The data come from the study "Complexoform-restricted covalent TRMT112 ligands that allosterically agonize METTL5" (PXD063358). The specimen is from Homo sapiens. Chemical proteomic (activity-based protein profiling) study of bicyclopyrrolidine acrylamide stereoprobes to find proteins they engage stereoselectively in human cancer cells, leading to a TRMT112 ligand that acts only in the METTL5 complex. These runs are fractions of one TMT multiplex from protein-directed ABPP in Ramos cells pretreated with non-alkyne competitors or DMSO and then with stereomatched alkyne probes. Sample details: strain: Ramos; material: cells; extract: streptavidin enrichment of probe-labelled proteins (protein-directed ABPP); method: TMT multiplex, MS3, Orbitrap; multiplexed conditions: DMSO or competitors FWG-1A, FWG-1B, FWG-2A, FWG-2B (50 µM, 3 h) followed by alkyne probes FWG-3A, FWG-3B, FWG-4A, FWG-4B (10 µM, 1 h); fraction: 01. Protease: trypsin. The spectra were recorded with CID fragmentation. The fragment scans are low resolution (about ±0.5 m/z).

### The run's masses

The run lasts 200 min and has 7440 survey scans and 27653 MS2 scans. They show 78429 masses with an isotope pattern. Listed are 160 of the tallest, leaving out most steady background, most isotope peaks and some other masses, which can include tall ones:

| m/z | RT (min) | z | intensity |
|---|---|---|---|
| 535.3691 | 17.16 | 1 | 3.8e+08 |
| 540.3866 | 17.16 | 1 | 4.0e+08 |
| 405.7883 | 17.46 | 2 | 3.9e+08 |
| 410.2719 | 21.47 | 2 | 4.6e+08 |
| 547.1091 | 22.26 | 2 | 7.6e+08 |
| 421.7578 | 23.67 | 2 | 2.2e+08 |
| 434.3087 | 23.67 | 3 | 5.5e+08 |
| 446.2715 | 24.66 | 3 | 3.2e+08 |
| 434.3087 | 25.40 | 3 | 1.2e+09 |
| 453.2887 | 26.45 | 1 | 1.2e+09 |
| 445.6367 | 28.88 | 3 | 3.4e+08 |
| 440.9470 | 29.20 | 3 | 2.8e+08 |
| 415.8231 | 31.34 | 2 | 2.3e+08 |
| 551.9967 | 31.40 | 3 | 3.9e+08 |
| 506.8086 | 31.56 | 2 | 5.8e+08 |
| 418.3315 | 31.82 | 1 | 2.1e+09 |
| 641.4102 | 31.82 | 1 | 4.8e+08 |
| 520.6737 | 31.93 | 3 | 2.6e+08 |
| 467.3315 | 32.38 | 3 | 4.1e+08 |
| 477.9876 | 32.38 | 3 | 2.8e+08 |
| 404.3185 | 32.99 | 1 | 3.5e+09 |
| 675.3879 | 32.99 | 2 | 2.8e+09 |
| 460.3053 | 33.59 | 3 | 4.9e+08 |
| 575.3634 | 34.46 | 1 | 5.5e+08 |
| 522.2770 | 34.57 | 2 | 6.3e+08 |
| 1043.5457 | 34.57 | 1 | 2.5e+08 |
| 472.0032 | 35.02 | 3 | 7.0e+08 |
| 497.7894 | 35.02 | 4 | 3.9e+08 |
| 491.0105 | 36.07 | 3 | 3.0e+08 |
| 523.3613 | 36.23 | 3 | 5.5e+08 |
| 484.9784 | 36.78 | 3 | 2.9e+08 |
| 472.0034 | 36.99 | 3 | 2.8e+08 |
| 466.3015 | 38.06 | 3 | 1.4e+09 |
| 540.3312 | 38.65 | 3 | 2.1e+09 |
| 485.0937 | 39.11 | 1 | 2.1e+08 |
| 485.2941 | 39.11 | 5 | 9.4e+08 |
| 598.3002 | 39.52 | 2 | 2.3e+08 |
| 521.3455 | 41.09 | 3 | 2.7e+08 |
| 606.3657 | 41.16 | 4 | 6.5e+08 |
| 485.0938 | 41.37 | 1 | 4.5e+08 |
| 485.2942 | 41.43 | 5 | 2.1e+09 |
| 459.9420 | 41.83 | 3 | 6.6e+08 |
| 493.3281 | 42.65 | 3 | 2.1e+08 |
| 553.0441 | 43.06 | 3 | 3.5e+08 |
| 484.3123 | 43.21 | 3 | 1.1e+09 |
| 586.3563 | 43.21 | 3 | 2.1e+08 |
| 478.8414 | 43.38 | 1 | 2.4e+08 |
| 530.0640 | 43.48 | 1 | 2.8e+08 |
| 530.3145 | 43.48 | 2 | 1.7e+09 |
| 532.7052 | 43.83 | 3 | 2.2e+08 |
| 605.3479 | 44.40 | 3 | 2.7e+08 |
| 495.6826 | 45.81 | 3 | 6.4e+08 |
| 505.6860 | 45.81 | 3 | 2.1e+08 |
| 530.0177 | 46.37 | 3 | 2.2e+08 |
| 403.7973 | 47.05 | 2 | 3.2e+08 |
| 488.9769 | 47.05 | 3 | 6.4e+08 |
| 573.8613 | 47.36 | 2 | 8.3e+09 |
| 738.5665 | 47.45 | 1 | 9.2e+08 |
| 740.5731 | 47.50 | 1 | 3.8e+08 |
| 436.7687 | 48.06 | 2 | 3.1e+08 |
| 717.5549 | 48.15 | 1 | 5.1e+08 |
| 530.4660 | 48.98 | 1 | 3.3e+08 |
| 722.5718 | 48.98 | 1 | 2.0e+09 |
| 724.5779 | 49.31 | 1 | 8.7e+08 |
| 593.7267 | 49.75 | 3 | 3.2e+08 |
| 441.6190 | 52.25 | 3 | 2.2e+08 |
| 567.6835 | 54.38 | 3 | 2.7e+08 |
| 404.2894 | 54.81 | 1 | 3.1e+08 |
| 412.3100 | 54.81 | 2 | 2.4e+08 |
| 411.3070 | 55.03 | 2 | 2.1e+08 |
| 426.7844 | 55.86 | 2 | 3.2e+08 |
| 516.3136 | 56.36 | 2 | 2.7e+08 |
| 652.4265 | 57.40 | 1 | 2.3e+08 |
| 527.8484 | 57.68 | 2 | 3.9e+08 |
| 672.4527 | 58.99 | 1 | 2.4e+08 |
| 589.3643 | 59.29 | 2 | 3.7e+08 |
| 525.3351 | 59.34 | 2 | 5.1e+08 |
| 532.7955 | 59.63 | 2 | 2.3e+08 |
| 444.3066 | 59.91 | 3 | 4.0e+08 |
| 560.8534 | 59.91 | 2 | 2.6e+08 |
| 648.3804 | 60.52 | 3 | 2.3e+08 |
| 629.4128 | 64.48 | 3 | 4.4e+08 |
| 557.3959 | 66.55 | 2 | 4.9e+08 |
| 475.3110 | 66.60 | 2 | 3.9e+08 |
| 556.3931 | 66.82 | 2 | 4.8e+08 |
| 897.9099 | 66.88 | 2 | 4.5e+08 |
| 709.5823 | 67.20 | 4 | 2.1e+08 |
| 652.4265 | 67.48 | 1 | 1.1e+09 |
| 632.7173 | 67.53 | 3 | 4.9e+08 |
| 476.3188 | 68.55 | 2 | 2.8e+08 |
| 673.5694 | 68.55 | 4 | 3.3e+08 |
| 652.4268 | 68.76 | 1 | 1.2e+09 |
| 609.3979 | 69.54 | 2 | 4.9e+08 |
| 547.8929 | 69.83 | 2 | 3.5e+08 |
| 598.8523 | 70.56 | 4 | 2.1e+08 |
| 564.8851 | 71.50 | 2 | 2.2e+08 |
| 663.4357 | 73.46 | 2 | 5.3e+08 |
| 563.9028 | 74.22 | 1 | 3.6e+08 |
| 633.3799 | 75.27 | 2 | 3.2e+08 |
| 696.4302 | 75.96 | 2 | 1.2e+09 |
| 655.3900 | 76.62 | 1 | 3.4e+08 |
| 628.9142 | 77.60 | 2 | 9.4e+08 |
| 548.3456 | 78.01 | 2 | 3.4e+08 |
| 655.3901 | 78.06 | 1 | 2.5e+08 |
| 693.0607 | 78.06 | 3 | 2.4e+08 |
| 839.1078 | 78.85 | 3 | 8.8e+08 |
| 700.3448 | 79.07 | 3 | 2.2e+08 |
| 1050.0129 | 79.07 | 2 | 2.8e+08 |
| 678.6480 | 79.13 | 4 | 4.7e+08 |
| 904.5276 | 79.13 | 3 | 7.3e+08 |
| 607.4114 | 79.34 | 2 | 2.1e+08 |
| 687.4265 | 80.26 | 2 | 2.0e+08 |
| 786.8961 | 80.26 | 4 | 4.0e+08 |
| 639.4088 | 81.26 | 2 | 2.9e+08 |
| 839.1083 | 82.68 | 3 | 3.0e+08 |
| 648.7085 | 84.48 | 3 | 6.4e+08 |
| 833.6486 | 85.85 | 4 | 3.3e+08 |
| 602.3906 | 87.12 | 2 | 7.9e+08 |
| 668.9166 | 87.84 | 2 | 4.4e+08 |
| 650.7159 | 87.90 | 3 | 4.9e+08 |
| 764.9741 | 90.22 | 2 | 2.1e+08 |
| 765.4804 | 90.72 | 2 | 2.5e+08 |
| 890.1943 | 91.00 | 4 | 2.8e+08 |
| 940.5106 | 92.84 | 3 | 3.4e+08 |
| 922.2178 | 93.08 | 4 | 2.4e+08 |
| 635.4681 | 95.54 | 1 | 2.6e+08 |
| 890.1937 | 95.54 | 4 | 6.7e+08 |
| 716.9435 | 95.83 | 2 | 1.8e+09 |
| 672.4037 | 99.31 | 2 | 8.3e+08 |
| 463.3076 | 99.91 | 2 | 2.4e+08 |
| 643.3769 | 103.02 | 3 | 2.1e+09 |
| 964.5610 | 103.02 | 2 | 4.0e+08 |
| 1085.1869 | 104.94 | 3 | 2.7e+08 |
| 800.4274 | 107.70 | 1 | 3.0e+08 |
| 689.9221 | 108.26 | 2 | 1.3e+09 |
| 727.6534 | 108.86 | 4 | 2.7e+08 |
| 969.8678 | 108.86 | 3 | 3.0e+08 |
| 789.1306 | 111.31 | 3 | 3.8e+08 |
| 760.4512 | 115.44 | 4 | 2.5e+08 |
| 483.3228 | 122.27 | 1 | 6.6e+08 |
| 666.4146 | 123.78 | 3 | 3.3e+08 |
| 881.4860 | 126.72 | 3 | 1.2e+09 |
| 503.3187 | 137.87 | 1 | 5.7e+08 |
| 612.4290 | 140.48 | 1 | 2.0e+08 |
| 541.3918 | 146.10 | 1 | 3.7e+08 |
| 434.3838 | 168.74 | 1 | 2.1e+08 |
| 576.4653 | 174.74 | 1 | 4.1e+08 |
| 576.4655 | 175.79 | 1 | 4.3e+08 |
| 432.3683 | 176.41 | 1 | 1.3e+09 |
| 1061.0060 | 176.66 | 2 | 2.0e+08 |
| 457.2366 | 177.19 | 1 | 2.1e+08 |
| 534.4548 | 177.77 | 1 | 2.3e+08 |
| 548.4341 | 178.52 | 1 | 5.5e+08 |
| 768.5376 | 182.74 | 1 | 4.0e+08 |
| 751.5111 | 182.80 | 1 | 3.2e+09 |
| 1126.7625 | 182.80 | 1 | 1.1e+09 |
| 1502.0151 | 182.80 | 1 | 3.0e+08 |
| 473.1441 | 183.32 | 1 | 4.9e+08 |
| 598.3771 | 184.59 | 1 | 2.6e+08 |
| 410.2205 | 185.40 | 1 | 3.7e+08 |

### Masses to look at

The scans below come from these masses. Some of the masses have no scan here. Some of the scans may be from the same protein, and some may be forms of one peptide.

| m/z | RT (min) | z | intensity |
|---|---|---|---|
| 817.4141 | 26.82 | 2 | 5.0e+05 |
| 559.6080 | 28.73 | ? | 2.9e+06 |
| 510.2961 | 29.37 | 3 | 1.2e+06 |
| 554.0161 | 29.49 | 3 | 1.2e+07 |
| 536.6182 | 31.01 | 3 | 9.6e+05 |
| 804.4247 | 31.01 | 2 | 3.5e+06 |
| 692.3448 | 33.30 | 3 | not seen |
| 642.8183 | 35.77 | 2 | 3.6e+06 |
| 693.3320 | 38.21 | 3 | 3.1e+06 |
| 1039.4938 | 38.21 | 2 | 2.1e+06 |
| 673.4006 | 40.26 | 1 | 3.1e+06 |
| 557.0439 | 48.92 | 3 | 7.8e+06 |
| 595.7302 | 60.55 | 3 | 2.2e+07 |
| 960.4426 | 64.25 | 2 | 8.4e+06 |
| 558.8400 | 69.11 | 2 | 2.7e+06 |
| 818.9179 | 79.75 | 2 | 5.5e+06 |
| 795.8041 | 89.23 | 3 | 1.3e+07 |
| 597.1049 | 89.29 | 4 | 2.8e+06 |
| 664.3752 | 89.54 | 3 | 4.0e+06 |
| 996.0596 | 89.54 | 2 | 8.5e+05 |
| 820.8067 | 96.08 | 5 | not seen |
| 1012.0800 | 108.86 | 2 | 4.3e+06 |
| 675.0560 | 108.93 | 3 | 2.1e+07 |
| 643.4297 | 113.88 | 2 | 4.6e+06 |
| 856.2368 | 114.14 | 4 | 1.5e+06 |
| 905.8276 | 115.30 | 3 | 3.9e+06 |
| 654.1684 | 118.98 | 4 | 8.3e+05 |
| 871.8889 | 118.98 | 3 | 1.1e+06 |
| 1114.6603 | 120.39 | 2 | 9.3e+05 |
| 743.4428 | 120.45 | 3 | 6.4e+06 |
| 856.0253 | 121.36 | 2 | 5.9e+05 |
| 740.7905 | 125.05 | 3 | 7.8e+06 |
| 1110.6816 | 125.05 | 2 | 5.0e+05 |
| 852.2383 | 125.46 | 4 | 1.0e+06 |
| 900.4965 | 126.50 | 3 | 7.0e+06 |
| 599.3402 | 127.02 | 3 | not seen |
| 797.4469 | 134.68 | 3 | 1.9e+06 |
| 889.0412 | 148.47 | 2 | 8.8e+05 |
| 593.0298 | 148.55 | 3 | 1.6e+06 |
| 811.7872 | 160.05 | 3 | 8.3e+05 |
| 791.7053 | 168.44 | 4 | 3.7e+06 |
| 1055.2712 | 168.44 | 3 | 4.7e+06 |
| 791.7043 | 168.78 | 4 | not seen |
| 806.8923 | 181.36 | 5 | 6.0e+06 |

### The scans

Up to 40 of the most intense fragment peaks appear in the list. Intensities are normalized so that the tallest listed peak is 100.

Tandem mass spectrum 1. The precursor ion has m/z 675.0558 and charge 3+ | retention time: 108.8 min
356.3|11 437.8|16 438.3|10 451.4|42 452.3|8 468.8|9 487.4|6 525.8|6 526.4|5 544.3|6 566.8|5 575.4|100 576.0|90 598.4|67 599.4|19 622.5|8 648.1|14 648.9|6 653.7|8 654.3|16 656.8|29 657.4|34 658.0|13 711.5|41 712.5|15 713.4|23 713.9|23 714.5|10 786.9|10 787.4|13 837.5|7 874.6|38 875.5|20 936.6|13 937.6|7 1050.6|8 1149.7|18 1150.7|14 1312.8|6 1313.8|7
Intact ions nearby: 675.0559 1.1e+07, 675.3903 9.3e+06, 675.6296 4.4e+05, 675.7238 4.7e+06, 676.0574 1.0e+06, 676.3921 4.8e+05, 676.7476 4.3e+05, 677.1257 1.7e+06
Explained peaks: y1 +K[+304.2071] 451.4, y2 +M[+15.9949] 598.4, y3 +L 711.5, y3^2 356.3, y4 +Y 874.6, y4^2 437.8, y5^2 +V 487.4, y6^2 +N 544.3, b3 +[+304.2071]-LGF 622.5, b6 +GTG 837.5, b7 +V 936.6, b7^2 468.8, b8 +N 1050.6, b8^2 525.8, b9 +V 1149.7, b9^2 575.4, b10 +Y 1312.8, b10^2 657.4, b11^2 +L 713.9, b12^2 +M[+15.9949] 786.9, b10-H2O^2 648.1, y1 13C 452.3, y2 13C 599.4, y3 13C 712.5, y4 13C 875.5, b7 13C 937.6, b9 13C 1150.7
Best match: [+304.2071]-LGFGTGVNVYLM[+15.9949]K[+304.2071] (99%)

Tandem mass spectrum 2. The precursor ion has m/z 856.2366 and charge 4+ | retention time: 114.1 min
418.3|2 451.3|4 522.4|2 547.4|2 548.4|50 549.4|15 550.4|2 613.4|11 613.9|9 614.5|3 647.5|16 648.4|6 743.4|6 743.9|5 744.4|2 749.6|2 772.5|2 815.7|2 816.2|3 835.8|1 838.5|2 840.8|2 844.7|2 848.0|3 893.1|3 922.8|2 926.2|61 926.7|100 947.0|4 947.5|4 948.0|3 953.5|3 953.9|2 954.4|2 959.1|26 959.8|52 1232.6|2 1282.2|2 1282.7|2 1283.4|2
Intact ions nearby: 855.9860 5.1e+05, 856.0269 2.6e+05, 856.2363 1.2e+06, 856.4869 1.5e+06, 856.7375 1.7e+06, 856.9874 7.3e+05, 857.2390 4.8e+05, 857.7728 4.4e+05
Explained peaks: y1 +K[+304.2071] 451.3, y2 +P 548.4, y3 +V 647.5, y6 +VNV 959.8, b1 +[+304.2071]-L 418.3, b7^2 743.4, b10^2 +PM[+15.9949]Y 947.0, b17^2 1282.2, b5^2 or b3-NH3 613.4, y2 13C 549.4, y3 13C 648.4
Best match: [+304.2071]-LPDYK[+304.2071]PYPM[+15.9949]YPATTSLVNVVPK[+304.2071] (90%)

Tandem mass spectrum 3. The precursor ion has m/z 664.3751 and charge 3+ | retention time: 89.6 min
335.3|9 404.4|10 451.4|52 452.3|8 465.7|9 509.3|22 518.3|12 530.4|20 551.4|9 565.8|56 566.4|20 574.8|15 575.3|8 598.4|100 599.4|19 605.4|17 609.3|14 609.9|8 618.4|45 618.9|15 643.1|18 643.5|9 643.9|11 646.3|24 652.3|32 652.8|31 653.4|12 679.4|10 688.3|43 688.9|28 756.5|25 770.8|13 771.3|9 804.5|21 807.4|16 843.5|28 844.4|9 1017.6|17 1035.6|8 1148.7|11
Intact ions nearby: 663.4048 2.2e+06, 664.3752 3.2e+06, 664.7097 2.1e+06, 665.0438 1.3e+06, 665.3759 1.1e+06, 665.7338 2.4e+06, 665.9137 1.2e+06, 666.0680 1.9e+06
Explained peaks: y1 +K[+304.2071] 451.4, y2 +M[+15.9949] 598.4, y3^2 +A 335.3, y4 +S 756.5, y5 +S 843.5, b1 +[+304.2071]-V 404.4, b4 +TLW 804.5, b7 +SGS 1035.6, b7^2 518.3, b8 +L 1148.7, b8^2 574.8, b12^2 770.8, b6-H2O^2 465.7, b7-H2O 1017.6, b8-H2O^2 565.8, b9-H2O^2 609.3, b10-H2O^2 652.8, b11-H2O^2 688.3, b9^2 or b3 618.4, y1 13C 452.3, y2 13C 599.4, y5 13C 844.4
Best match: [+304.2071]-VTLWSGSLSSAM[+15.9949]K[+304.2071] (99%)

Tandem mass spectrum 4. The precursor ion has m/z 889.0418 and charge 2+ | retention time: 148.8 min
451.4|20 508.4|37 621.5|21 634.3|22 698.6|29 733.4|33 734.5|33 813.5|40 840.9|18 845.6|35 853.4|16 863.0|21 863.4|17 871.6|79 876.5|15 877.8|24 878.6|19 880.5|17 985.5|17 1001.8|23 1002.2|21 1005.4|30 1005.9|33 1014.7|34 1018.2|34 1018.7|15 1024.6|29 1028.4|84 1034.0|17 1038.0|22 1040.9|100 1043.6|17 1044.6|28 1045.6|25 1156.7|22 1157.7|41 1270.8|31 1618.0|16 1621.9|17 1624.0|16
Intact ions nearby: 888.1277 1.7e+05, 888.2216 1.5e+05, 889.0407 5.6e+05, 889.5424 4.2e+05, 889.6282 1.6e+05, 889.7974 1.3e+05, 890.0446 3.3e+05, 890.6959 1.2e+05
Explained peaks: y1 +K[+304.2071] 451.4, y2 +G 508.4, y3 +I 621.5, y6 +YFL 1044.6, b3 +[+304.2071]-ESL 634.3, b4 +V 733.4, b6 +YF 1043.6, b7 +L 1156.7, b5-H2O 878.6
Best match: [+304.2071]-ESLVYFLIGK[+304.2071] (99%)

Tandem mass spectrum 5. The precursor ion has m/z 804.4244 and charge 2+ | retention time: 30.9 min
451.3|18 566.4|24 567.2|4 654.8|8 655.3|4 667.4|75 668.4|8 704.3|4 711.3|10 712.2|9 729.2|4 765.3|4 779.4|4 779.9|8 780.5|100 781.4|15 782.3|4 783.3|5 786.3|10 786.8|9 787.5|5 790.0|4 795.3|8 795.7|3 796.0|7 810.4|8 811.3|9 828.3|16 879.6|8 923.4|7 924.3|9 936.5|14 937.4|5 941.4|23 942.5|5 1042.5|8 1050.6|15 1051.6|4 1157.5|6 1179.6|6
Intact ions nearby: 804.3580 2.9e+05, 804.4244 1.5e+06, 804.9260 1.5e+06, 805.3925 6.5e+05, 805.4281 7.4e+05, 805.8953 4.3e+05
Explained peaks: y1 +K[+304.2071] 451.3, y2 +D 566.4, y3 +T 667.4, y4 +I 780.5, y5 +V 879.6, y6 +G 936.5, y7 +N 1050.6, y8 +E 1179.6, y9^2 +E 654.8, y10^2 +V 704.3, b7 729.2, b8 +V 828.3, b9 +I 941.4, b10 +T 1042.5, b11 +D 1157.5, b7-H2O 711.3, b8-H2O 810.4, b8-NH3 811.3, b9-H2O 923.4, b9-NH3 924.3, parent-H2O^2 795.3, y2 13C 567.2, y3 13C 668.4, y4 13C 781.4, y6 13C 937.4, b9 13C 942.5, y7 13C 1051.6
Best match: EAVEENGVITDK[+304.2071] (99%)

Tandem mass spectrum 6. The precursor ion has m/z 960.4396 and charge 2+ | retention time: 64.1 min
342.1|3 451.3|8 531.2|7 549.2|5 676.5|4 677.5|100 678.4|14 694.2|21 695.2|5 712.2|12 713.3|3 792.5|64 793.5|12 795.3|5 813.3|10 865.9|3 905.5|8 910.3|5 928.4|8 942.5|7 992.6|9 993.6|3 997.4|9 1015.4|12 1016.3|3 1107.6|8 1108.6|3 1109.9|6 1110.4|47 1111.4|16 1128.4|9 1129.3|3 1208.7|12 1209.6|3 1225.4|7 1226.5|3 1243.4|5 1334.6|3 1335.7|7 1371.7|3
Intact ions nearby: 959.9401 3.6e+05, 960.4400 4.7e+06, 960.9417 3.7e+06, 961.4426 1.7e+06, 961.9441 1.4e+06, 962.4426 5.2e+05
Explained peaks: y1 +K[+304.2071] 451.3, y3 +PE 677.5, y4 +D 792.5, y5 +L 905.5, y6 +S 992.6, y7 +D 1107.6, y8 +T 1208.7, y9 +Y 1371.7, y12^2 +EET 865.9, b4 549.2, b5 +Y 712.2, b6 +T 813.3, b7 +D 928.4, b8 +S 1015.4, b9 +L 1128.4, b10 +D 1243.4, b4-H2O 531.2, b5-H2O 694.2, b6-H2O 795.3, b7-H2O 910.3, b8-H2O 997.4, b9-H2O 1110.4, b10-H2O 1225.4, y3 13C 678.4, b5 13C 713.3, y4 13C 793.5, y6 13C 993.6, b8 13C 1016.3, y7 13C 1108.6, b9-H2O 13C 1111.4, b9 13C 1129.3, y8 13C 1209.6, b10-H2O 13C 1226.5
Best match: [+42.0106]-M[+15.9949]EETYTDSLDPEK[+304.2071] (99%)

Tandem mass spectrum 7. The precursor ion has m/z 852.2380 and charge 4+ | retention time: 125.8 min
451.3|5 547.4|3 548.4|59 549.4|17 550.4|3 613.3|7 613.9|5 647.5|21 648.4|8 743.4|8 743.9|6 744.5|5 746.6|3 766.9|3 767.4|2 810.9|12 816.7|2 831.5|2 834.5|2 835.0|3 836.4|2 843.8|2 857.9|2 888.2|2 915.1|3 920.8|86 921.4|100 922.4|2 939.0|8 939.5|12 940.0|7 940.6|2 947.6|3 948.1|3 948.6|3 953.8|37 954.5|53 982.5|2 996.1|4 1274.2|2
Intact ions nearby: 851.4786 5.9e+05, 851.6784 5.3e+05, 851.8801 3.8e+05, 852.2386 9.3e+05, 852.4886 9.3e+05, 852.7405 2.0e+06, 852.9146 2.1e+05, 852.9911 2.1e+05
Against scan 2, this peptide measures about 15.99 Da lighter. Shared peaks include scan 2's b7^2, y1, y2 and y3. Shifted by that mass, divided by the ion's charge: scan 2's b10^2 to 939.0.
Explained peaks: y1 +K[+304.2071] 451.3, y2 +P 548.4, y3 +V 647.5, y4 +V 746.6, b7^2 743.4, b10^2 +PMY 939.0, y2 13C 549.4, y3 13C 648.4
Best match: [+304.2071]-LPDYK[+304.2071]PYPMYPATTSLVNVVPK[+304.2071] (90%)

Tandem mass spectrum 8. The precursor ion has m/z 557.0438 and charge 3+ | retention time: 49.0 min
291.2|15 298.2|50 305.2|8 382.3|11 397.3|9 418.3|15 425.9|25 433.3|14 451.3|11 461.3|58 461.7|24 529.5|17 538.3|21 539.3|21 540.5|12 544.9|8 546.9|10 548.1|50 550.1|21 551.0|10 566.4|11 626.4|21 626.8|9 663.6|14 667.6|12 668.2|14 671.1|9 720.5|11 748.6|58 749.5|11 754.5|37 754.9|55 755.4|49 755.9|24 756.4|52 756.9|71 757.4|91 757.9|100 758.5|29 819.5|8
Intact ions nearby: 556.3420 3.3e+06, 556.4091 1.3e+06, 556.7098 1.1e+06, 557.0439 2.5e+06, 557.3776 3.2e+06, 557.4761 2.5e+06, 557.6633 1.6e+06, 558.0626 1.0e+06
Explained peaks: y1 +K[+304.2071] 451.3, y2 +S 538.3, y4 +PL 748.6, y5 +A 819.5, y6^2 +K[+304.2071] 626.4, b1 +[+304.2071]-I 418.3, b2^2 +K[+304.2071] 425.9, b3^2 +A 461.3, b5^2 +PL 566.4, y1-H2O 433.3, y4 13C 749.5
Best match: [+304.2071]-IK[+304.2071]APLSK[+304.2071] (98%)

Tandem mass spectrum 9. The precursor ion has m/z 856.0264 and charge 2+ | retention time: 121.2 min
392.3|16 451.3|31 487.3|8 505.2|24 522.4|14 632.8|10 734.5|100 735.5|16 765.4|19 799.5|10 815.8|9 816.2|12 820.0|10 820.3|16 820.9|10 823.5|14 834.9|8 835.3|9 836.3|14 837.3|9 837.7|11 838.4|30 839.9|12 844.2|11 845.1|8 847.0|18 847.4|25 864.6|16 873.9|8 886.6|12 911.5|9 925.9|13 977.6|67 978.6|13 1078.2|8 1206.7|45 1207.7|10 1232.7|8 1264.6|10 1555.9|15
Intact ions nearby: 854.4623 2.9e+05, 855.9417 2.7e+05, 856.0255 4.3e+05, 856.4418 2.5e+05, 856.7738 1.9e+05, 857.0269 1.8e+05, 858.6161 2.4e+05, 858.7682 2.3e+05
Explained peaks: y1 +K[+304.2071] 451.3, y3 +PW 734.5, y7 1206.7, b1 +[+304.2071]-S 392.3, b2 +L 505.2, b4 +PY 765.4, b5 +V 864.6, b6 +L 977.6, b2-H2O 487.3, a8 1232.7, parent-H2O^2 847.0, y3 13C 735.5, b6 13C 978.6, y7 13C 1207.7
Best match: [+304.2071]-SLPYVLPWK[+304.2071] (99%)

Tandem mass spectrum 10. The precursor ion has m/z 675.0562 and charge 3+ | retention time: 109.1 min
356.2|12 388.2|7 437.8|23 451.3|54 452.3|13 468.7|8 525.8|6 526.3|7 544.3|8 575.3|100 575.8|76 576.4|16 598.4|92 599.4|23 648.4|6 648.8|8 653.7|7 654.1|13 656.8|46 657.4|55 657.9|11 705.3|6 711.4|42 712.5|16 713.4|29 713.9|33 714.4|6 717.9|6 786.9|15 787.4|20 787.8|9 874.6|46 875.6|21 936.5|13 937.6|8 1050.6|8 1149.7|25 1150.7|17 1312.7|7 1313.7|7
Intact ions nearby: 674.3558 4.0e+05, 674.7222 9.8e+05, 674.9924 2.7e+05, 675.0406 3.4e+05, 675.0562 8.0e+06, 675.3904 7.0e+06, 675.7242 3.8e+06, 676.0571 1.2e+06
Same precursor as scan 1 and at about the same time. Shared peaks include that scan's b12^2, y1, y2, y3, y3^2, y4, y4^2 and y6^2.
Explained peaks: y1 +K[+304.2071] 451.3, y2 +M[+15.9949] 598.4, y3 +L 711.4, y3^2 356.2, y4 +Y 874.6, y4^2 437.8, y6^2 +NV 544.3, b7 936.5, b7^2 468.7, b8 +N 1050.6, b8^2 525.8, b9 +V 1149.7, b9^2 575.3, b10 +Y 1312.7, b10^2 657.4, b11^2 +L 713.9, b12^2 +M[+15.9949] 787.4, y1 13C 452.3, y2 13C 599.4, y3 13C 712.5, y4 13C 875.6, b7 13C 937.6, b9 13C 1150.7, b10 13C 1313.7
Best match: [+304.2071]-LGFGTGVNVYLM[+15.9949]K[+304.2071] (99%)

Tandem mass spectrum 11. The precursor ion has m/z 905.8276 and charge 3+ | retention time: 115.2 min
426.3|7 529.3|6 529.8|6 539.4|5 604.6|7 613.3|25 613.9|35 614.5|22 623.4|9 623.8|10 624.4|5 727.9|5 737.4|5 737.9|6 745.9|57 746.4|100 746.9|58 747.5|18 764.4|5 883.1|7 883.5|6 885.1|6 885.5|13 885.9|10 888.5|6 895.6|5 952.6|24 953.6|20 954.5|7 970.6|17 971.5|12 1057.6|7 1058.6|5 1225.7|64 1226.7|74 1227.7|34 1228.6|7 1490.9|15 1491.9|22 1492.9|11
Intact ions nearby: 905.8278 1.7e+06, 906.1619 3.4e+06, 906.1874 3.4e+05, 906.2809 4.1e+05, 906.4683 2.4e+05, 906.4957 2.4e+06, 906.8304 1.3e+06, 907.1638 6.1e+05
Explained peaks: y5 970.6, y6 +S 1057.6, y6^2 529.3, y8 +PA 1225.7, y8^2 613.3, b3 +[+304.2071]-SVL 604.6, b4 +C[+57.0215] 764.4, b5^2 +S 426.3, b6 +T 952.6, b11 1490.9, b11^2 745.9, b9-H2O^2 623.4, y5 13C 971.5, y6 13C 1058.6
Best match: [+304.2071]-SVLC[+57.0215]STPTINIPASPFM[+15.9949]QK[+304.2071] (90%)

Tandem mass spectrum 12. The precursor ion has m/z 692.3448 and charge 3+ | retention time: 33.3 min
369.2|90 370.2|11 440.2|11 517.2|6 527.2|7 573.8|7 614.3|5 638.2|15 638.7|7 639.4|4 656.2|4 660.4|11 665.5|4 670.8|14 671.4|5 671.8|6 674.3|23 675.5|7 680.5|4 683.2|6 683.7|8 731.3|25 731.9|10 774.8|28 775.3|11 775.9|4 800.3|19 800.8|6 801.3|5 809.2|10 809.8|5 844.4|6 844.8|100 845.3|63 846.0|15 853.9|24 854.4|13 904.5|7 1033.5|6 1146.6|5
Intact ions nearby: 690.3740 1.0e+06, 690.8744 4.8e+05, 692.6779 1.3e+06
Explained peaks: y3 +PPR 369.2, y4 +A 440.2, y5 +S 527.2, y6 +S 614.3, y8 +GE 800.3, b5 904.5, b6 +E 1033.5, b7 +L 1146.6, b8^2 +E 638.2, b10^2 +GE 731.3, b11^2 +S 774.8, b13^2 +SA 853.9, b13-H2O^2 844.8, y3 13C 370.2
Best match: [+304.2071]-DQEQVELEGESSAPPR (99%)

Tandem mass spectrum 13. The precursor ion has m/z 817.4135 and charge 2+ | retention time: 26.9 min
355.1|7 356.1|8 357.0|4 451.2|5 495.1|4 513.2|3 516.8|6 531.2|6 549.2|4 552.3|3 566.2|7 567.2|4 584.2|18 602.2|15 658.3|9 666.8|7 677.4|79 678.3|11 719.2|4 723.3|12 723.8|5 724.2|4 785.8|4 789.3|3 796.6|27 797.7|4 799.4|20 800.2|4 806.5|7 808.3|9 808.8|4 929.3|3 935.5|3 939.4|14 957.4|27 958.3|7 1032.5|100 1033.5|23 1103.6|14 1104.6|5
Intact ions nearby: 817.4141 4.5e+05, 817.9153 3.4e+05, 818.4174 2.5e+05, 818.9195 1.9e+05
Explained peaks: y1 +K[+304.2071] 451.2, y3 +PE 677.4, y4 +E 806.5, y5 +E 935.5, y6 +P 1032.5, y6^2 516.8, y7 +A 1103.6, y7^2 552.3, y10^2 +GGD 666.8, y11^2 +L 723.3, b6 531.2, b7 +A 602.2, b10 +PEE 957.4, b6-H2O 513.2, b7-H2O 584.2, b10-H2O 939.4, parent-H2O^2 808.3, y3 13C 678.3, b10 13C 958.3, y6 13C 1033.5, y7 13C 1104.6
Best match: TSLGGDAPEEPEK[+304.2071] (99%)

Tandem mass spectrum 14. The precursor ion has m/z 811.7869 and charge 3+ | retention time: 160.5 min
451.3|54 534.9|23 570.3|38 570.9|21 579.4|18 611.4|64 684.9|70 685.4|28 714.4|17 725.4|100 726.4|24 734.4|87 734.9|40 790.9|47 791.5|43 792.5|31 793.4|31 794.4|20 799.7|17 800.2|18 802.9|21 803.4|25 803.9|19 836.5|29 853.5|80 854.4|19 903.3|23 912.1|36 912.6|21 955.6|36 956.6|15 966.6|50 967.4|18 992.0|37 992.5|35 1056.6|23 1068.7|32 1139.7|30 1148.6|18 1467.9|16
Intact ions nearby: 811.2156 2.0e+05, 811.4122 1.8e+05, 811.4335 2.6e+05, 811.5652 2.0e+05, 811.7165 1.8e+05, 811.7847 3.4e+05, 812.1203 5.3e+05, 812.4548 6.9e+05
Explained peaks: y1 +K[+304.2071] 451.3, y2 +C[+57.0215] 611.4, y3 +N 725.4, y4 +Q 853.5, y5 +I 966.6, b5 955.6, b6 +L 1068.7, b6^2 534.9, b7 +A 1139.7, b7^2 570.3, b9^2 +ND 684.9, b10 +V 1467.9, b10^2 734.4, b11^2 +I 790.9, b13^2 +QN 912.1, b14^2 +C[+57.0215] 992.0, y4-NH3 836.5, y3 13C 726.4, y4 13C 854.4, b5 13C 956.6, y5 13C 967.4
Best match: [+304.2071]-LNLFYLANDVIQNC[+57.0215]K[+304.2071] (99%)

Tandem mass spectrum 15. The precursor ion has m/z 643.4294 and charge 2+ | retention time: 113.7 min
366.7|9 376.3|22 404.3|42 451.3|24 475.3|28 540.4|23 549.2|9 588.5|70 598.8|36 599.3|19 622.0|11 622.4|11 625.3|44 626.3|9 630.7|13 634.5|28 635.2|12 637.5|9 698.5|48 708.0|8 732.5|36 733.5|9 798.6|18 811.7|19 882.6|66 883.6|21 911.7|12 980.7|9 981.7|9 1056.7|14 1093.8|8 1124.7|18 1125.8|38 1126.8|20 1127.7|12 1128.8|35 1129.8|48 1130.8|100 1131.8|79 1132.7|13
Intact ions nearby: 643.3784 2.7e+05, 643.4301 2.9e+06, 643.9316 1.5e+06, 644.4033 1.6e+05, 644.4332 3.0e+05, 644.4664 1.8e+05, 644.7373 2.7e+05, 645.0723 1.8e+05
Explained peaks: y6 698.5, y7 +I 811.7, y8 +A 882.6, b1 +[+304.2071]-V 404.3, b2 +A 475.3, b3 +I 588.5, b5 +PL 798.6, b6 +L 911.7, b7-H2O 980.7, b8-H2O 1093.8, a1 376.3, parent-H2O^2 634.5, y8 13C 883.6
Best match: [+304.2071]-VAIPLLSIR (99%)

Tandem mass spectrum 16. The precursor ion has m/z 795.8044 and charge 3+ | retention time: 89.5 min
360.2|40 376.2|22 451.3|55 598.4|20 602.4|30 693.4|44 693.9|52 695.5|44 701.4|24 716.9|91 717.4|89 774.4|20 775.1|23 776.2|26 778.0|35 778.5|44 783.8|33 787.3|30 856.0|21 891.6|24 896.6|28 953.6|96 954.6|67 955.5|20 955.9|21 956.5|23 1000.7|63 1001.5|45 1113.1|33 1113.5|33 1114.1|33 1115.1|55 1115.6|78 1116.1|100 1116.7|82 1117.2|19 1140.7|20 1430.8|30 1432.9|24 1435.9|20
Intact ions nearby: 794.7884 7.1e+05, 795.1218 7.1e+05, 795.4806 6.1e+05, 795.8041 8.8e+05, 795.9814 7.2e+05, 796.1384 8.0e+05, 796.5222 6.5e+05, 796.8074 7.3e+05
Explained peaks: y1 +K[+304.2071] 451.3, y2 +F 598.4, y6 1000.7, y7 +K[+304.2071] 1432.9, y7^2 716.9, y8^2 +D 774.4, y9^2 +Y 856.0, y11^2 +TV 956.5, b1 +[+304.2071]-A 376.2, b6 953.6, b7^2 +K[+304.2071] 693.9, y10-H2O^2 896.6, b6 13C 954.6, y6 13C 1001.5
Best match: [+304.2071]-AVTVYDK[+304.2071]PASFFK[+304.2071] (99%)

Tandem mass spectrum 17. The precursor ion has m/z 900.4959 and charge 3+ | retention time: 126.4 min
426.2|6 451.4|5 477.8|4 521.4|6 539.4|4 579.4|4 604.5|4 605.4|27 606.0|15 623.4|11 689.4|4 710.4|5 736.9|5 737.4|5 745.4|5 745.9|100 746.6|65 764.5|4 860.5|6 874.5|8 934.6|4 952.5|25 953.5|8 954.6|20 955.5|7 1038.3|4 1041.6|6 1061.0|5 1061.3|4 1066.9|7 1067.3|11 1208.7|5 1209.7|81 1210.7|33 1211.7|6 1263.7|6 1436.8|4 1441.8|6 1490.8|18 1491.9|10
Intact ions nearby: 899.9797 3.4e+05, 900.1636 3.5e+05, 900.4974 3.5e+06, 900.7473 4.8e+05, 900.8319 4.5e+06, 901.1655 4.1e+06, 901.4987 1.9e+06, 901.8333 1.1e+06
Compared with scan 11, this peptide measures about 16.00 Da lighter. Shared peaks include that scan's b3, b4, b6, b11 and b11^2. Shifted by that mass, divided by the ion's charge: scan 11's y5 to 954.6, y6 to 1041.6, y6^2 to 521.4, y8 to 1209.7, y8^2 to 605.4.
Explained peaks: y1 +K[+304.2071] 451.4, y2 +Q 579.4, y3 +M 710.4, y5 +PF 954.6, y5^2 477.8, y6 +S 1041.6, y6^2 521.4, y8 +PA 1209.7, y8^2 605.4, y10 +NI 1436.8, y13^2 +PTI 874.5, b3 +[+304.2071]-SVL 604.5, b4 +C[+57.0215] 764.5, b6 +ST 952.5, b9 +PTI 1263.7, b10^2 +N 689.4, b11 +I 1490.8, b11^2 745.9, b17^2 1061.3, b6-H2O 934.6, b9-H2O^2 623.4, b11-H2O^2 736.9, b6 13C 953.5, y5 13C 955.5, y8 13C 1210.7, b11 13C 1491.9
Best match: [+304.2071]-SVLC[+57.0215]STPTINIPASPFMQK[+304.2071] (99%)

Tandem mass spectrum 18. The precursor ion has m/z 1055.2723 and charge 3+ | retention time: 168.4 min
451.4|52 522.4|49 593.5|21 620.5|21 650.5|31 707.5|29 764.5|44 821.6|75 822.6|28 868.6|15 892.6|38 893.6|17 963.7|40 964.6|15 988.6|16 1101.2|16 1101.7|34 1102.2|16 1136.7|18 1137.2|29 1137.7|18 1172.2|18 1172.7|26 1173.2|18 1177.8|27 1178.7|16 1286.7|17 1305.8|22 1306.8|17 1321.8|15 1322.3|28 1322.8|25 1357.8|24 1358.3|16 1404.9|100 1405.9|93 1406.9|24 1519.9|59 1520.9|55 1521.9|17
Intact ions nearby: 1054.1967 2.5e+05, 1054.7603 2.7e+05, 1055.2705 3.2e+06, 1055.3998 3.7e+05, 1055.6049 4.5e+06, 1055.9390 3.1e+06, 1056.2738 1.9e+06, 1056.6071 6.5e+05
Explained peaks: y1 +K[+304.2071] 451.4, y2 +A 522.4, y3 +A 593.5, y4 +G 650.5, y5 +G 707.5, y6 +G 764.5, y7 +G 821.6, y8 +A 892.6, y9 +A 963.7, b3 +[+304.2071]-APF 620.5, b8 1177.8, b9 +Q 1305.8, b10 +V 1404.9, b11 +D 1519.9, b18^2 1101.2, b19^2 +A 1136.7, b20^2 +A 1172.2, b25^2 1321.8, y7 13C 822.6, y8 13C 893.6, y9 13C 964.6, b8 13C 1178.7, b9 13C 1306.8, b10 13C 1405.9, b11 13C 1520.9
Best match: [+304.2071]-APFPLYALQVDPSTGLLIAAGGGGAAK[+304.2071] (99%)

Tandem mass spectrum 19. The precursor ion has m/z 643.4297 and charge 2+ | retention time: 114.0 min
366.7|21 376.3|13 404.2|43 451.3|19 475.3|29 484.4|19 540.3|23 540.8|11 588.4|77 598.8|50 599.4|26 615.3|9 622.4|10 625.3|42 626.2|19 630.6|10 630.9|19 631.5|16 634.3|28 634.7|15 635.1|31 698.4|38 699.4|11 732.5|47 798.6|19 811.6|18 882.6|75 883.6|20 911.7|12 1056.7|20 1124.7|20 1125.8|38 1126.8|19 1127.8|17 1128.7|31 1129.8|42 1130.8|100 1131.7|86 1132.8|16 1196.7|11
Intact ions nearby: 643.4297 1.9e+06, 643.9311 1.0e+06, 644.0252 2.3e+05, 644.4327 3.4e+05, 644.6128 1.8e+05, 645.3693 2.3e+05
The same precursor as scan 15 and at about the same time. Shared peaks include that scan's b1, b2, b3, b5, b6, y6, y7 and y8.
Explained peaks: y6 698.4, y7 +I 811.6, y8 +A 882.6, b1 +[+304.2071]-V 404.2, b2 +A 475.3, b3 +I 588.4, b5 +PL 798.6, b6 +L 911.7, a1 376.3, parent-H2O^2 634.3, y6 13C 699.4, y8 13C 883.6
Best match: [+304.2071]-VAIPLLSIR (99%)

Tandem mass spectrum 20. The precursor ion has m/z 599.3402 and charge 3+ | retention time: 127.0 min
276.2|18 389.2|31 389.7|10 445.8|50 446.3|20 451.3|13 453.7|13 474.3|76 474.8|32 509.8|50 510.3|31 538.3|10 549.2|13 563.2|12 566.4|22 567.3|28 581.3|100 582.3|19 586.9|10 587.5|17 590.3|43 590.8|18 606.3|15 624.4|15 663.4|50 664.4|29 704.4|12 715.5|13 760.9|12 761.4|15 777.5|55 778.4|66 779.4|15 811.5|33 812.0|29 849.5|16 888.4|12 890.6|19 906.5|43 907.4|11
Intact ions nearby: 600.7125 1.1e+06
Explained peaks: y2 +TR 276.2, y3 +I 389.2, y4 +C[+57.0215] 549.2, y5 +G 606.3, y6 +G 663.4, y7 +D 778.4, y7^2 389.7, y8 +A 849.5, y9 +G 906.5, y9^2 453.7, b4 777.5, b5 +L 890.6, b7^2 +GA 509.8, b10^2 +DGG 624.4, b11^2 +C[+57.0215] 704.4, b12^2 +I 760.9, b13^2 +T 811.5, y9-H2O 888.4, b9-H2O^2 586.9, y7 13C 779.4, y9 13C 907.4
Best match: [+304.2071]-VLFLLGADGGC[+57.0215]ITR (99%)

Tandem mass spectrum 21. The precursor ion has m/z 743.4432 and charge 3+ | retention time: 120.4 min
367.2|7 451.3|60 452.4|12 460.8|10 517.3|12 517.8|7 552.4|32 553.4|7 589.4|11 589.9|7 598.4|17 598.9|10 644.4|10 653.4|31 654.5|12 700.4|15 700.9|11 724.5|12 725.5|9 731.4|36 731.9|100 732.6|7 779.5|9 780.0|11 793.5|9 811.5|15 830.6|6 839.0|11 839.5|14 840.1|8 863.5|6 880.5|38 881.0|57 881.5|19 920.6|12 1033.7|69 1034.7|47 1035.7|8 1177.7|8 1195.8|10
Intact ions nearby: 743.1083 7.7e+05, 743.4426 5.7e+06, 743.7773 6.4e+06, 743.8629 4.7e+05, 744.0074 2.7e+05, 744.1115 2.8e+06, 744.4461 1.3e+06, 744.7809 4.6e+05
Explained peaks: y1 +K[+304.2071] 451.3, y2 +T 552.4, y3 +T 653.4, y4 +A 724.5, y5 +S 811.5, y9 1195.8, y9^2 598.4, b5 863.5, b6 +G 920.6, b7 +I 1033.7, b7^2 517.3, b14^2 839.5, y5-H2O 793.5, y9-H2O 1177.7, y9-H2O^2 589.4, b11-H2O^2 700.4, b13-H2O^2 779.5, b15-H2O^2 880.5, y1 13C 452.4, y2 13C 553.4, y3 13C 654.5, b7 13C 1034.7
Best match: [+304.2071]-QFLGLGIPSSLSATTK[+304.2071] (99%)

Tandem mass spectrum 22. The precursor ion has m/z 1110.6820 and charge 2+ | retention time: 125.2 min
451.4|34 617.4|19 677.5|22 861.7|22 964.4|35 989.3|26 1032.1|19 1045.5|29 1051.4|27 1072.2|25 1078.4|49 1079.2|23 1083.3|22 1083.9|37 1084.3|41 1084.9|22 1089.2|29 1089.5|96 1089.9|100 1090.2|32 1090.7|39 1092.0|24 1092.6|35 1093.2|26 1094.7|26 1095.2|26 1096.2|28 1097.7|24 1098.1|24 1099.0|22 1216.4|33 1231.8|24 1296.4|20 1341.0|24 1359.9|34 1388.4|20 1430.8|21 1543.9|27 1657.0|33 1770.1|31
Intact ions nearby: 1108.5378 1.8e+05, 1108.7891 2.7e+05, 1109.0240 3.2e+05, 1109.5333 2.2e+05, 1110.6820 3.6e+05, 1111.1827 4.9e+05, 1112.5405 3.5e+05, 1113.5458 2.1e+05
Explained peaks: y1 +K[+304.2071] 451.4, y3 +LL 677.5, y5 +AL 861.7, b3 +[+304.2071]-AIQ 617.4, b7 1045.5, b9 +SV 1231.8, b10 +Q 1359.9, b11 +A 1430.8, b12 +L 1543.9, b13 +L 1657.0, b14 +L 1770.1
Best match: [+304.2071]-AIQLNSNSVQALLLK[+304.2071] (99%)

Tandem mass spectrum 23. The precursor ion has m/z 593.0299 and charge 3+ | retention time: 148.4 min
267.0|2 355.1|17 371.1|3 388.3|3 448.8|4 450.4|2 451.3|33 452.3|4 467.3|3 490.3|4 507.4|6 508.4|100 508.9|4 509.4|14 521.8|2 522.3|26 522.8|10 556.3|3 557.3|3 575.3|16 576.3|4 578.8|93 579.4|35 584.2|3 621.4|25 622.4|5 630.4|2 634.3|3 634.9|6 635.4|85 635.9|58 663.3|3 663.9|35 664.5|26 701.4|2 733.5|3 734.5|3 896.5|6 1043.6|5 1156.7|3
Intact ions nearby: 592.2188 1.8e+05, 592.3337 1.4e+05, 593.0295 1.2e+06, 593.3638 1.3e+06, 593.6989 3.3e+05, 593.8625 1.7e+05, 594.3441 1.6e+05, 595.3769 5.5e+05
Same neutral mass as scan 4, in a different charge state and at about the same time. Recurring here: that scan's b3, b4, b6, b7, y1, y2 and y3.
Explained peaks: y1 +K[+304.2071] 451.3, y2 +G 508.4, y3 +I 621.4, b3 +[+304.2071]-ESL 634.3, b4 +V 733.5, b5 +Y 896.5, b5^2 448.8, b6 +F 1043.6, b6^2 522.3, b7 +L 1156.7, b7^2 578.8, b8^2 +I 635.4, b9^2 +G 663.9, y2-H2O 490.3, y1 13C 452.3, y3 13C 622.4
Best match: [+304.2071]-ESLVYFLIGK[+304.2071] (99%)

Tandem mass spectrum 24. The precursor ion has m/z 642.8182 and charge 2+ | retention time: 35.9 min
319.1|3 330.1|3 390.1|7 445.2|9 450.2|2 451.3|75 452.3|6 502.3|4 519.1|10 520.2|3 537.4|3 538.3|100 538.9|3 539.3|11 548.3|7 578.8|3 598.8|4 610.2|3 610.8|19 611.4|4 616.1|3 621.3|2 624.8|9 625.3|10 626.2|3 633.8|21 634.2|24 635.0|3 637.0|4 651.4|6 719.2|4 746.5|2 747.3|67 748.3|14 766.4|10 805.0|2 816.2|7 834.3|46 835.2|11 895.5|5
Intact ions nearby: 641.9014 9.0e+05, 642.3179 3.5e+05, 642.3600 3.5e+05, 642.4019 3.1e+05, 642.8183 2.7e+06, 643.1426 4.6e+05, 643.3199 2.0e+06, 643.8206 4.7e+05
Explained peaks: y1 +K[+304.2071] 451.3, y2 +S 538.3, y3 +L 651.4, y4 +D 766.4, y5 +E 895.5, y7^2 +EA 548.3, b2 +[+42.0106]-M[+15.9949]E 319.1, b3 +A 390.1, b4 +E 519.1, b5 +D 634.2, b6 +L 747.3, b7 +S 834.3, b5-H2O 616.1, b7-H2O 816.2, parent-H2O^2 633.8, y1 13C 452.3, b4 13C 520.2, b5 13C 635.0, b6 13C 748.3, b7 13C 835.2
Best match: [+42.0106]-M[+15.9949]EAEDLSK[+304.2071] (99%)

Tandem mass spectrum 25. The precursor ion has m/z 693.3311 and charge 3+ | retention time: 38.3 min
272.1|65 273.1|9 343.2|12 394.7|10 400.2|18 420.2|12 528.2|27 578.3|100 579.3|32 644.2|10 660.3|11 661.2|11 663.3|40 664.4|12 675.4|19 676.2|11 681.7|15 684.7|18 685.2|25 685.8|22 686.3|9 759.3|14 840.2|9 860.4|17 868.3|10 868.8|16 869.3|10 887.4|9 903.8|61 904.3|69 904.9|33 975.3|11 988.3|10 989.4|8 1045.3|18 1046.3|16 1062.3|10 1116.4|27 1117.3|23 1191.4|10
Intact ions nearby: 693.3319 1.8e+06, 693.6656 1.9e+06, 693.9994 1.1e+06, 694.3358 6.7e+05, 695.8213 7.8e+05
Explained peaks: y2 +PR 272.1, y3 +A 343.2, y4 +G 400.2, y6 +DE 644.2, y7 +D 759.3, y8 +T 860.4, y9 +D 975.3, y10 +S 1062.3, y11 +E 1191.4, b1 +[+304.2071]-D 420.2, b3 +SA 578.3, b5^2 +IP 394.7, b6 +V 887.4, b10^2 660.3, b13^2 +DDE 840.2, b14^2 +G 868.8, b15^2 +A 904.3, y10-NH3 1045.3, y13-H2O^2 685.2, b3 13C 579.3
Best match: [+304.2071]-DSAIPVESDTDDEGAPR (99%)

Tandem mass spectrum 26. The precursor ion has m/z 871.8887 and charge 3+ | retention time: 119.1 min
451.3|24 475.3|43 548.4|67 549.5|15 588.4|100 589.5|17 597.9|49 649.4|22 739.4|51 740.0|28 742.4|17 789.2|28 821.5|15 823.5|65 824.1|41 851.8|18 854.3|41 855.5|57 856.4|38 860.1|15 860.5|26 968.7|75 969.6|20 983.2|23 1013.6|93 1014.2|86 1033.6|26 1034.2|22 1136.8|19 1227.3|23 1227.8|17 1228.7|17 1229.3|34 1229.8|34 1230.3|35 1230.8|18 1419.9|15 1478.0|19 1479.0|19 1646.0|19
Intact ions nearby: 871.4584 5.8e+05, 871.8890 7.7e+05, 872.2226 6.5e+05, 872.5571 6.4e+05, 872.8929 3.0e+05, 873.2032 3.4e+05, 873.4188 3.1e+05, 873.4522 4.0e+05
Explained peaks: y1 +K[+304.2071] 451.3, y2 +P 548.4, y3 +T 649.4, y5^2 +K[+304.2071]L 597.9, y8 +PAD 1478.0, y8^2 739.4, y10 +PA 1646.0, y10^2 823.5, y14^2 1013.6, b2 +[+304.2071]-GL 475.3, b3 +L 588.4, b5 +PG 742.4, b6 +L 855.5, b7 +L 968.7, b9 +PA 1136.8, b12 +PAD 1419.9, b14^2 +K[+304.2071]L 983.2, b15^2 +T 1033.6, y2 13C 549.5, b3 13C 589.5, b6 13C 856.4, b7 13C 969.6, y8 13C 1479.0
Best match: [+304.2071]-GLLPGLLPAPADK[+304.2071]LTPK[+304.2071] (99%)

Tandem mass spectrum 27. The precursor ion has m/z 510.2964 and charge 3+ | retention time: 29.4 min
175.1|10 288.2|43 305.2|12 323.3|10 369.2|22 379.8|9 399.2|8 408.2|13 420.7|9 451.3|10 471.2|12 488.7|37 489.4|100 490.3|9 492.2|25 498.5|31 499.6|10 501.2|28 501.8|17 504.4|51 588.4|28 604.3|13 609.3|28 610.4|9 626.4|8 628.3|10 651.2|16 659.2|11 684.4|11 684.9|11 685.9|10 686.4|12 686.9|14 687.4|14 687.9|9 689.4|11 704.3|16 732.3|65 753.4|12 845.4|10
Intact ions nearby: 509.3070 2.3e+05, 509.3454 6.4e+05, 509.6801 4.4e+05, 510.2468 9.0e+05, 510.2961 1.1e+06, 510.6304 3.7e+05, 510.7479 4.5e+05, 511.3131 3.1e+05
Explained peaks: y1 +R 175.1, y3 +HS 399.2, y5 +PL 609.3, y5^2 305.2, y7 +GS 753.4, y8^2 +S 420.7, b2 +[+304.2071]-AL 489.4, b3 +V 588.4, b4 +T 689.4, b6-H2O^2 408.2, y9^2 or b2-H2O 471.2, parent-H2O^3 504.4, b2 13C 490.3, y5 13C 610.4
Best match: [+304.2071]-ALVTSGSPLHSR (99%)

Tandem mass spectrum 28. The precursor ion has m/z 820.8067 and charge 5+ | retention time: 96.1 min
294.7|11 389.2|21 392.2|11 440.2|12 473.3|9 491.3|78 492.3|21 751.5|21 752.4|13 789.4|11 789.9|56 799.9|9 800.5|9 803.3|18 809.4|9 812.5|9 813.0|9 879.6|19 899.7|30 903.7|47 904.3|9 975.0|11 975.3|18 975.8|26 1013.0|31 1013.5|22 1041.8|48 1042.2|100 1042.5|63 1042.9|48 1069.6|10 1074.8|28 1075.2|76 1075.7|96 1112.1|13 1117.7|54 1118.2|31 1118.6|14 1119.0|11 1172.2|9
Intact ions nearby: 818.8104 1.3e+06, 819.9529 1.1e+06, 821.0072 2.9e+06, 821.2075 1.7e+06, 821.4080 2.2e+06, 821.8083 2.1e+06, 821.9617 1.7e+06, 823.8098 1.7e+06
Explained peaks: no assignments
Best match: no reliable match

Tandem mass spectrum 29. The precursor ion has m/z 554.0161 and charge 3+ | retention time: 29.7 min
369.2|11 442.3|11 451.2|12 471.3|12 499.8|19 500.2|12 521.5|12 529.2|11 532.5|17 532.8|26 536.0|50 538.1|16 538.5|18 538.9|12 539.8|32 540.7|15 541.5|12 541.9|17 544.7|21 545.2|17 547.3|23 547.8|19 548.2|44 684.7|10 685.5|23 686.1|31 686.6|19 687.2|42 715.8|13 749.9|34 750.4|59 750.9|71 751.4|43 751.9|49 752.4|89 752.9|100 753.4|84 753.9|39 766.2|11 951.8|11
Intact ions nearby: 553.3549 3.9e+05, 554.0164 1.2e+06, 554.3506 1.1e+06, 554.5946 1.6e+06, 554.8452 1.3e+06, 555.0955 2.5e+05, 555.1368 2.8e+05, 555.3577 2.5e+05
Explained peaks: y1 +K[+304.2071] 451.2, b1^2 +[+304.2071]-K[+304.2071] 369.2, b3^2 +FG 471.3, b4^2 +G 499.8, y2-H2O 547.3
Best match: [+304.2071]-K[+304.2071]FGGPNK[+304.2071] (90%)

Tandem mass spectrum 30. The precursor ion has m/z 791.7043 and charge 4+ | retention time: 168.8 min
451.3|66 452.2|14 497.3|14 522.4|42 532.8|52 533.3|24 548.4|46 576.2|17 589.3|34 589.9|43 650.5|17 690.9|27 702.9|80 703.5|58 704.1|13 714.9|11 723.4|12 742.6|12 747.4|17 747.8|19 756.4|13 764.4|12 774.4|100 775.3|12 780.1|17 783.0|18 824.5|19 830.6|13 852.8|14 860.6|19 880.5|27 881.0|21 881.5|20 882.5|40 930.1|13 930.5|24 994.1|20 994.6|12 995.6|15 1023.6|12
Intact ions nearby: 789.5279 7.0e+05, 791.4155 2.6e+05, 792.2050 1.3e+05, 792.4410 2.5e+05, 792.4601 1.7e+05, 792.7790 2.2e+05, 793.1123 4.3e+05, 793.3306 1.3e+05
The same neutral mass as scan 18, in a different charge state and at about the same time. Shared peaks include scan 18's y1, y2, y4 and y6.
Explained peaks: y1 +K[+304.2071] 451.3, y2 +A 522.4, y4 +GA 650.5, y6 +GG 764.4, y15^2 774.4, y17^2 +DP 880.5, y18^2 +V 930.1, y19^2 +Q 994.1, b5 830.6, b13^2 852.8, y6-NH3 747.4, y1 13C 452.2
Best match: [+304.2071]-APFPLYALQVDPSTGLLIAAGGGGAAK[+304.2071] (90%)

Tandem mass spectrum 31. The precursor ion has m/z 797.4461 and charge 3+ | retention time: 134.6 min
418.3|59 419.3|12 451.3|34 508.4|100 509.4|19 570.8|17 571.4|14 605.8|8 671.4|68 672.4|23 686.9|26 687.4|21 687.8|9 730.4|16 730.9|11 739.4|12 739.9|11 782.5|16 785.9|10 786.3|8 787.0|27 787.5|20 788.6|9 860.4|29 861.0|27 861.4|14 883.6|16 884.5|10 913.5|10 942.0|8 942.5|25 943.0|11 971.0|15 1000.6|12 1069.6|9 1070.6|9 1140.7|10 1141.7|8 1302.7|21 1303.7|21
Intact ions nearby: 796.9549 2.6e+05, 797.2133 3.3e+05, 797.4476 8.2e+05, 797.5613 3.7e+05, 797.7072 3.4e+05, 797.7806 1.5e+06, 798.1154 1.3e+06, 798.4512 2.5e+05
Explained peaks: y1 +K[+304.2071] 451.3, y2 +G 508.4, y3 +Y 671.4, y5 +LE 913.5, y6 +S 1000.6, b1 +[+304.2071]-L 418.3, b6 883.6, b7 +W 1069.6, b8 +A 1140.7, b8^2 570.8, b11^2 +SYS 739.4, b13^2 +LE 860.4, b14^2 +Y 942.5, b15^2 +G 971.0, y4-H2O 782.5, b10-H2O^2 686.9, b11-H2O^2 730.4, b12-H2O^2 787.0, b1 13C 419.3, y2 13C 509.4, y3 13C 672.4, b6 13C 884.5, b8 13C 1141.7
Best match: [+304.2071]-LPGPTLWASYSLEYGK[+304.2071] (99%)

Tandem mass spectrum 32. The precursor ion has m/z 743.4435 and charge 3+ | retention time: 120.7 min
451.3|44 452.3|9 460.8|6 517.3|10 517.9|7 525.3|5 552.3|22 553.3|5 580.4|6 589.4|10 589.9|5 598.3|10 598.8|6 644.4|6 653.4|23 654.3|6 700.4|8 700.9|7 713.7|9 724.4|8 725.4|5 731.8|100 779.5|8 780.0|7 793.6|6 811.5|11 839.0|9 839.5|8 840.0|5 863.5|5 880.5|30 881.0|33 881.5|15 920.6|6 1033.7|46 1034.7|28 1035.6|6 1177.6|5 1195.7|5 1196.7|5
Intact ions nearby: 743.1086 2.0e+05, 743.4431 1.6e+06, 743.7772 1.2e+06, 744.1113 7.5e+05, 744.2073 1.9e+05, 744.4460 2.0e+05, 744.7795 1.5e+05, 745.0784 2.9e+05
Same precursor as scan 21 and at about the same time. The peaks in common include scan 21's b7^2, y1, y2, y3, y4, y5, y9 and y9^2.
Explained peaks: y1 +K[+304.2071] 451.3, y2 +T 552.3, y3 +T 653.4, y4 +A 724.4, y5 +S 811.5, y9 1195.7, y9^2 598.3, b2 +[+304.2071]-QF 580.4, b5 +LGL 863.5, b6 +G 920.6, b7 +I 1033.7, b7^2 517.3, b14^2 839.0, y9-H2O 1177.6, y9-H2O^2 589.4, b11-H2O^2 700.4, b13-H2O^2 779.5, b15-H2O^2 880.5, y1 13C 452.3, y2 13C 553.3, y3 13C 654.3, y4 13C 725.4, b7 13C 1034.7
Best match: [+304.2071]-QFLGLGIPSSLSATTK[+304.2071] (99%)

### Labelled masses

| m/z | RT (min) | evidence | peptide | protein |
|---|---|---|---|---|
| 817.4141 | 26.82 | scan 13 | TSLGGDAPEEPEK[+304.2071] | MCTP2 |
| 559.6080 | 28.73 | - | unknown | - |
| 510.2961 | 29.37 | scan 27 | [+304.2071]-ALVTSGSPLHSR | WDFY4 |
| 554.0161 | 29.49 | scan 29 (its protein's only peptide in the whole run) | [+304.2071]-K[+304.2071]FGGPNK[+304.2071] | CXXC1 (rests on one peptide) |
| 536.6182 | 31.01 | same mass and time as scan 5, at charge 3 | EAVEENGVITDK[+304.2071] | PBK |
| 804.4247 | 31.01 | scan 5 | EAVEENGVITDK[+304.2071] | PBK |
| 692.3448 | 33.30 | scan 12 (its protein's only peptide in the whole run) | [+304.2071]-DQEQVELEGESSAPPR | DDA1 (rests on one peptide) |
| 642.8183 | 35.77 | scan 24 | [+42.0106]-M[+15.9949]EAEDLSK[+304.2071] | WDFY4 |
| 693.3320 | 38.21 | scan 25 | [+304.2071]-DSAIPVESDTDDEGAPR | NMD3 |
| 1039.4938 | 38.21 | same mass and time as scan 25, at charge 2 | [+304.2071]-DSAIPVESDTDDEGAPR | NMD3 |
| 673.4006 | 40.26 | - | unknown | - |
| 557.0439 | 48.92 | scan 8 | [+304.2071]-IK[+304.2071]APLSK[+304.2071] | NMD3 |
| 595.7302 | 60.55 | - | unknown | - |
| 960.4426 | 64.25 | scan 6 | [+42.0106]-M[+15.9949]EETYTDSLDPEK[+304.2071] | GTSF1 |
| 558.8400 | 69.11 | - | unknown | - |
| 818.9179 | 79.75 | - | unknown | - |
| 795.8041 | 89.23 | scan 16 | [+304.2071]-AVTVYDK[+304.2071]PASFFK[+304.2071] | ALG1 (or a close relative) |
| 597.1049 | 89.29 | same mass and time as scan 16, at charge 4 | [+304.2071]-AVTVYDK[+304.2071]PASFFK[+304.2071] | ALG1 (or a close relative) |
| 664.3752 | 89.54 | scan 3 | [+304.2071]-VTLWSGSLSSAM[+15.9949]K[+304.2071] | WDFY4 |
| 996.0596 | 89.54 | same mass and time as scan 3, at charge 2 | [+304.2071]-VTLWSGSLSSAM[+15.9949]K[+304.2071] | WDFY4 |
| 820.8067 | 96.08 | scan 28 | unknown | - |
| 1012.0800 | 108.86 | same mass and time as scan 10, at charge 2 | [+304.2071]-LGFGTGVNVYLM[+15.9949]K[+304.2071] | PBK |
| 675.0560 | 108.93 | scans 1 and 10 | [+304.2071]-LGFGTGVNVYLM[+15.9949]K[+304.2071] | PBK |
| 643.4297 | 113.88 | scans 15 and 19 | [+304.2071]-VAIPLLSIR | MCTP2 |
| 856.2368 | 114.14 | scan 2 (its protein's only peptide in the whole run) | [+304.2071]-LPDYK[+304.2071]PYPM[+15.9949]YPATTSLVNVVPK[+304.2071] | CDK5 (rests on one peptide) |
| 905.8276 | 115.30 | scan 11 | [+304.2071]-SVLC[+57.0215]STPTINIPASPFM[+15.9949]QK[+304.2071] | PBK |
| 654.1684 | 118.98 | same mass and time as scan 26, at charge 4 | [+304.2071]-GLLPGLLPAPADK[+304.2071]LTPK[+304.2071] | EDC4 |
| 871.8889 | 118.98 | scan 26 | [+304.2071]-GLLPGLLPAPADK[+304.2071]LTPK[+304.2071] | EDC4 |
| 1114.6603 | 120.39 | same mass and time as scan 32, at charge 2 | [+304.2071]-QFLGLGIPSSLSATTK[+304.2071] | WDFY4 |
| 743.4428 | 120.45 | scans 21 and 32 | [+304.2071]-QFLGLGIPSSLSATTK[+304.2071] | WDFY4 |
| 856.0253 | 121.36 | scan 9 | [+304.2071]-SLPYVLPWK[+304.2071] | GTSF1 |
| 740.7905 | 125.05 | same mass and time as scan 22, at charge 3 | [+304.2071]-AIQLNSNSVQALLLK[+304.2071] | ANAPC7 |
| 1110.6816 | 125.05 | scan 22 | [+304.2071]-AIQLNSNSVQALLLK[+304.2071] | ANAPC7 |
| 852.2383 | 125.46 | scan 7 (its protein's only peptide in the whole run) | [+304.2071]-LPDYK[+304.2071]PYPMYPATTSLVNVVPK[+304.2071] | CDK5 (rests on one peptide) |
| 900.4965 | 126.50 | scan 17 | [+304.2071]-SVLC[+57.0215]STPTINIPASPFMQK[+304.2071] | PBK |
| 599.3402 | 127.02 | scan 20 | [+304.2071]-VLFLLGADGGC[+57.0215]ITR | NDUFS1 |
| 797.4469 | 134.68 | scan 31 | [+304.2071]-LPGPTLWASYSLEYGK[+304.2071] | APRT |
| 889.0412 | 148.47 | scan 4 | [+304.2071]-ESLVYFLIGK[+304.2071] | CDC27 |
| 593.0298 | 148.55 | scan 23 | [+304.2071]-ESLVYFLIGK[+304.2071] | CDC27 |
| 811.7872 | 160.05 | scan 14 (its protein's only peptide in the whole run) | [+304.2071]-LNLFYLANDVIQNC[+57.0215]K[+304.2071] | RPRD2 (rests on one peptide) |
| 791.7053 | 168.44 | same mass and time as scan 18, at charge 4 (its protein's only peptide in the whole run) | [+304.2071]-APFPLYALQVDPSTGLLIAAGGGGAAK[+304.2071] | PREB (rests on one peptide) |
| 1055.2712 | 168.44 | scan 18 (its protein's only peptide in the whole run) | [+304.2071]-APFPLYALQVDPSTGLLIAAGGGGAAK[+304.2071] | PREB (rests on one peptide) |
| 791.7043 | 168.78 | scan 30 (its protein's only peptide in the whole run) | [+304.2071]-APFPLYALQVDPSTGLLIAAGGGGAAK[+304.2071] | PREB (rests on one peptide) |
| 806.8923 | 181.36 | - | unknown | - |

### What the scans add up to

- Scans 1, 5, 10, 11 and 17: 3 peptides of Lymphokine-activated killer T-cell-originated protein kinase (PBK, Q96KB5). These scans cover residues 19-50 and 216-227 of its 322 residues.
- Scans 3, 21, 24, 27 and 32: 4 peptides of WD repeat- and FYVE domain-containing protein 4 (WDFY4, Q6ZS81). These scans cover residues 1-8, 893-904, 924-939 and 2194-2206 of its 3184 residues.
- Scans 6 and 9: 2 peptides of Gametocyte-specific factor 1 (GTSF1, Q8WW33). These scans cover residues 1-13 and 153-161 of its 167 residues.
- Scans 8 and 25: 2 peptides of 60S ribosomal export protein NMD3 (NMD3, Q96D46). These scans cover residues 86-92 and 461-477 of its 503 residues.
- Scans 13, 15 and 19: 2 peptides of Multiple C2 and transmembrane domain-containing protein 2 (MCTP2, Q6DN12). These scans cover residues 144-156 and 590-598 of its 878 residues.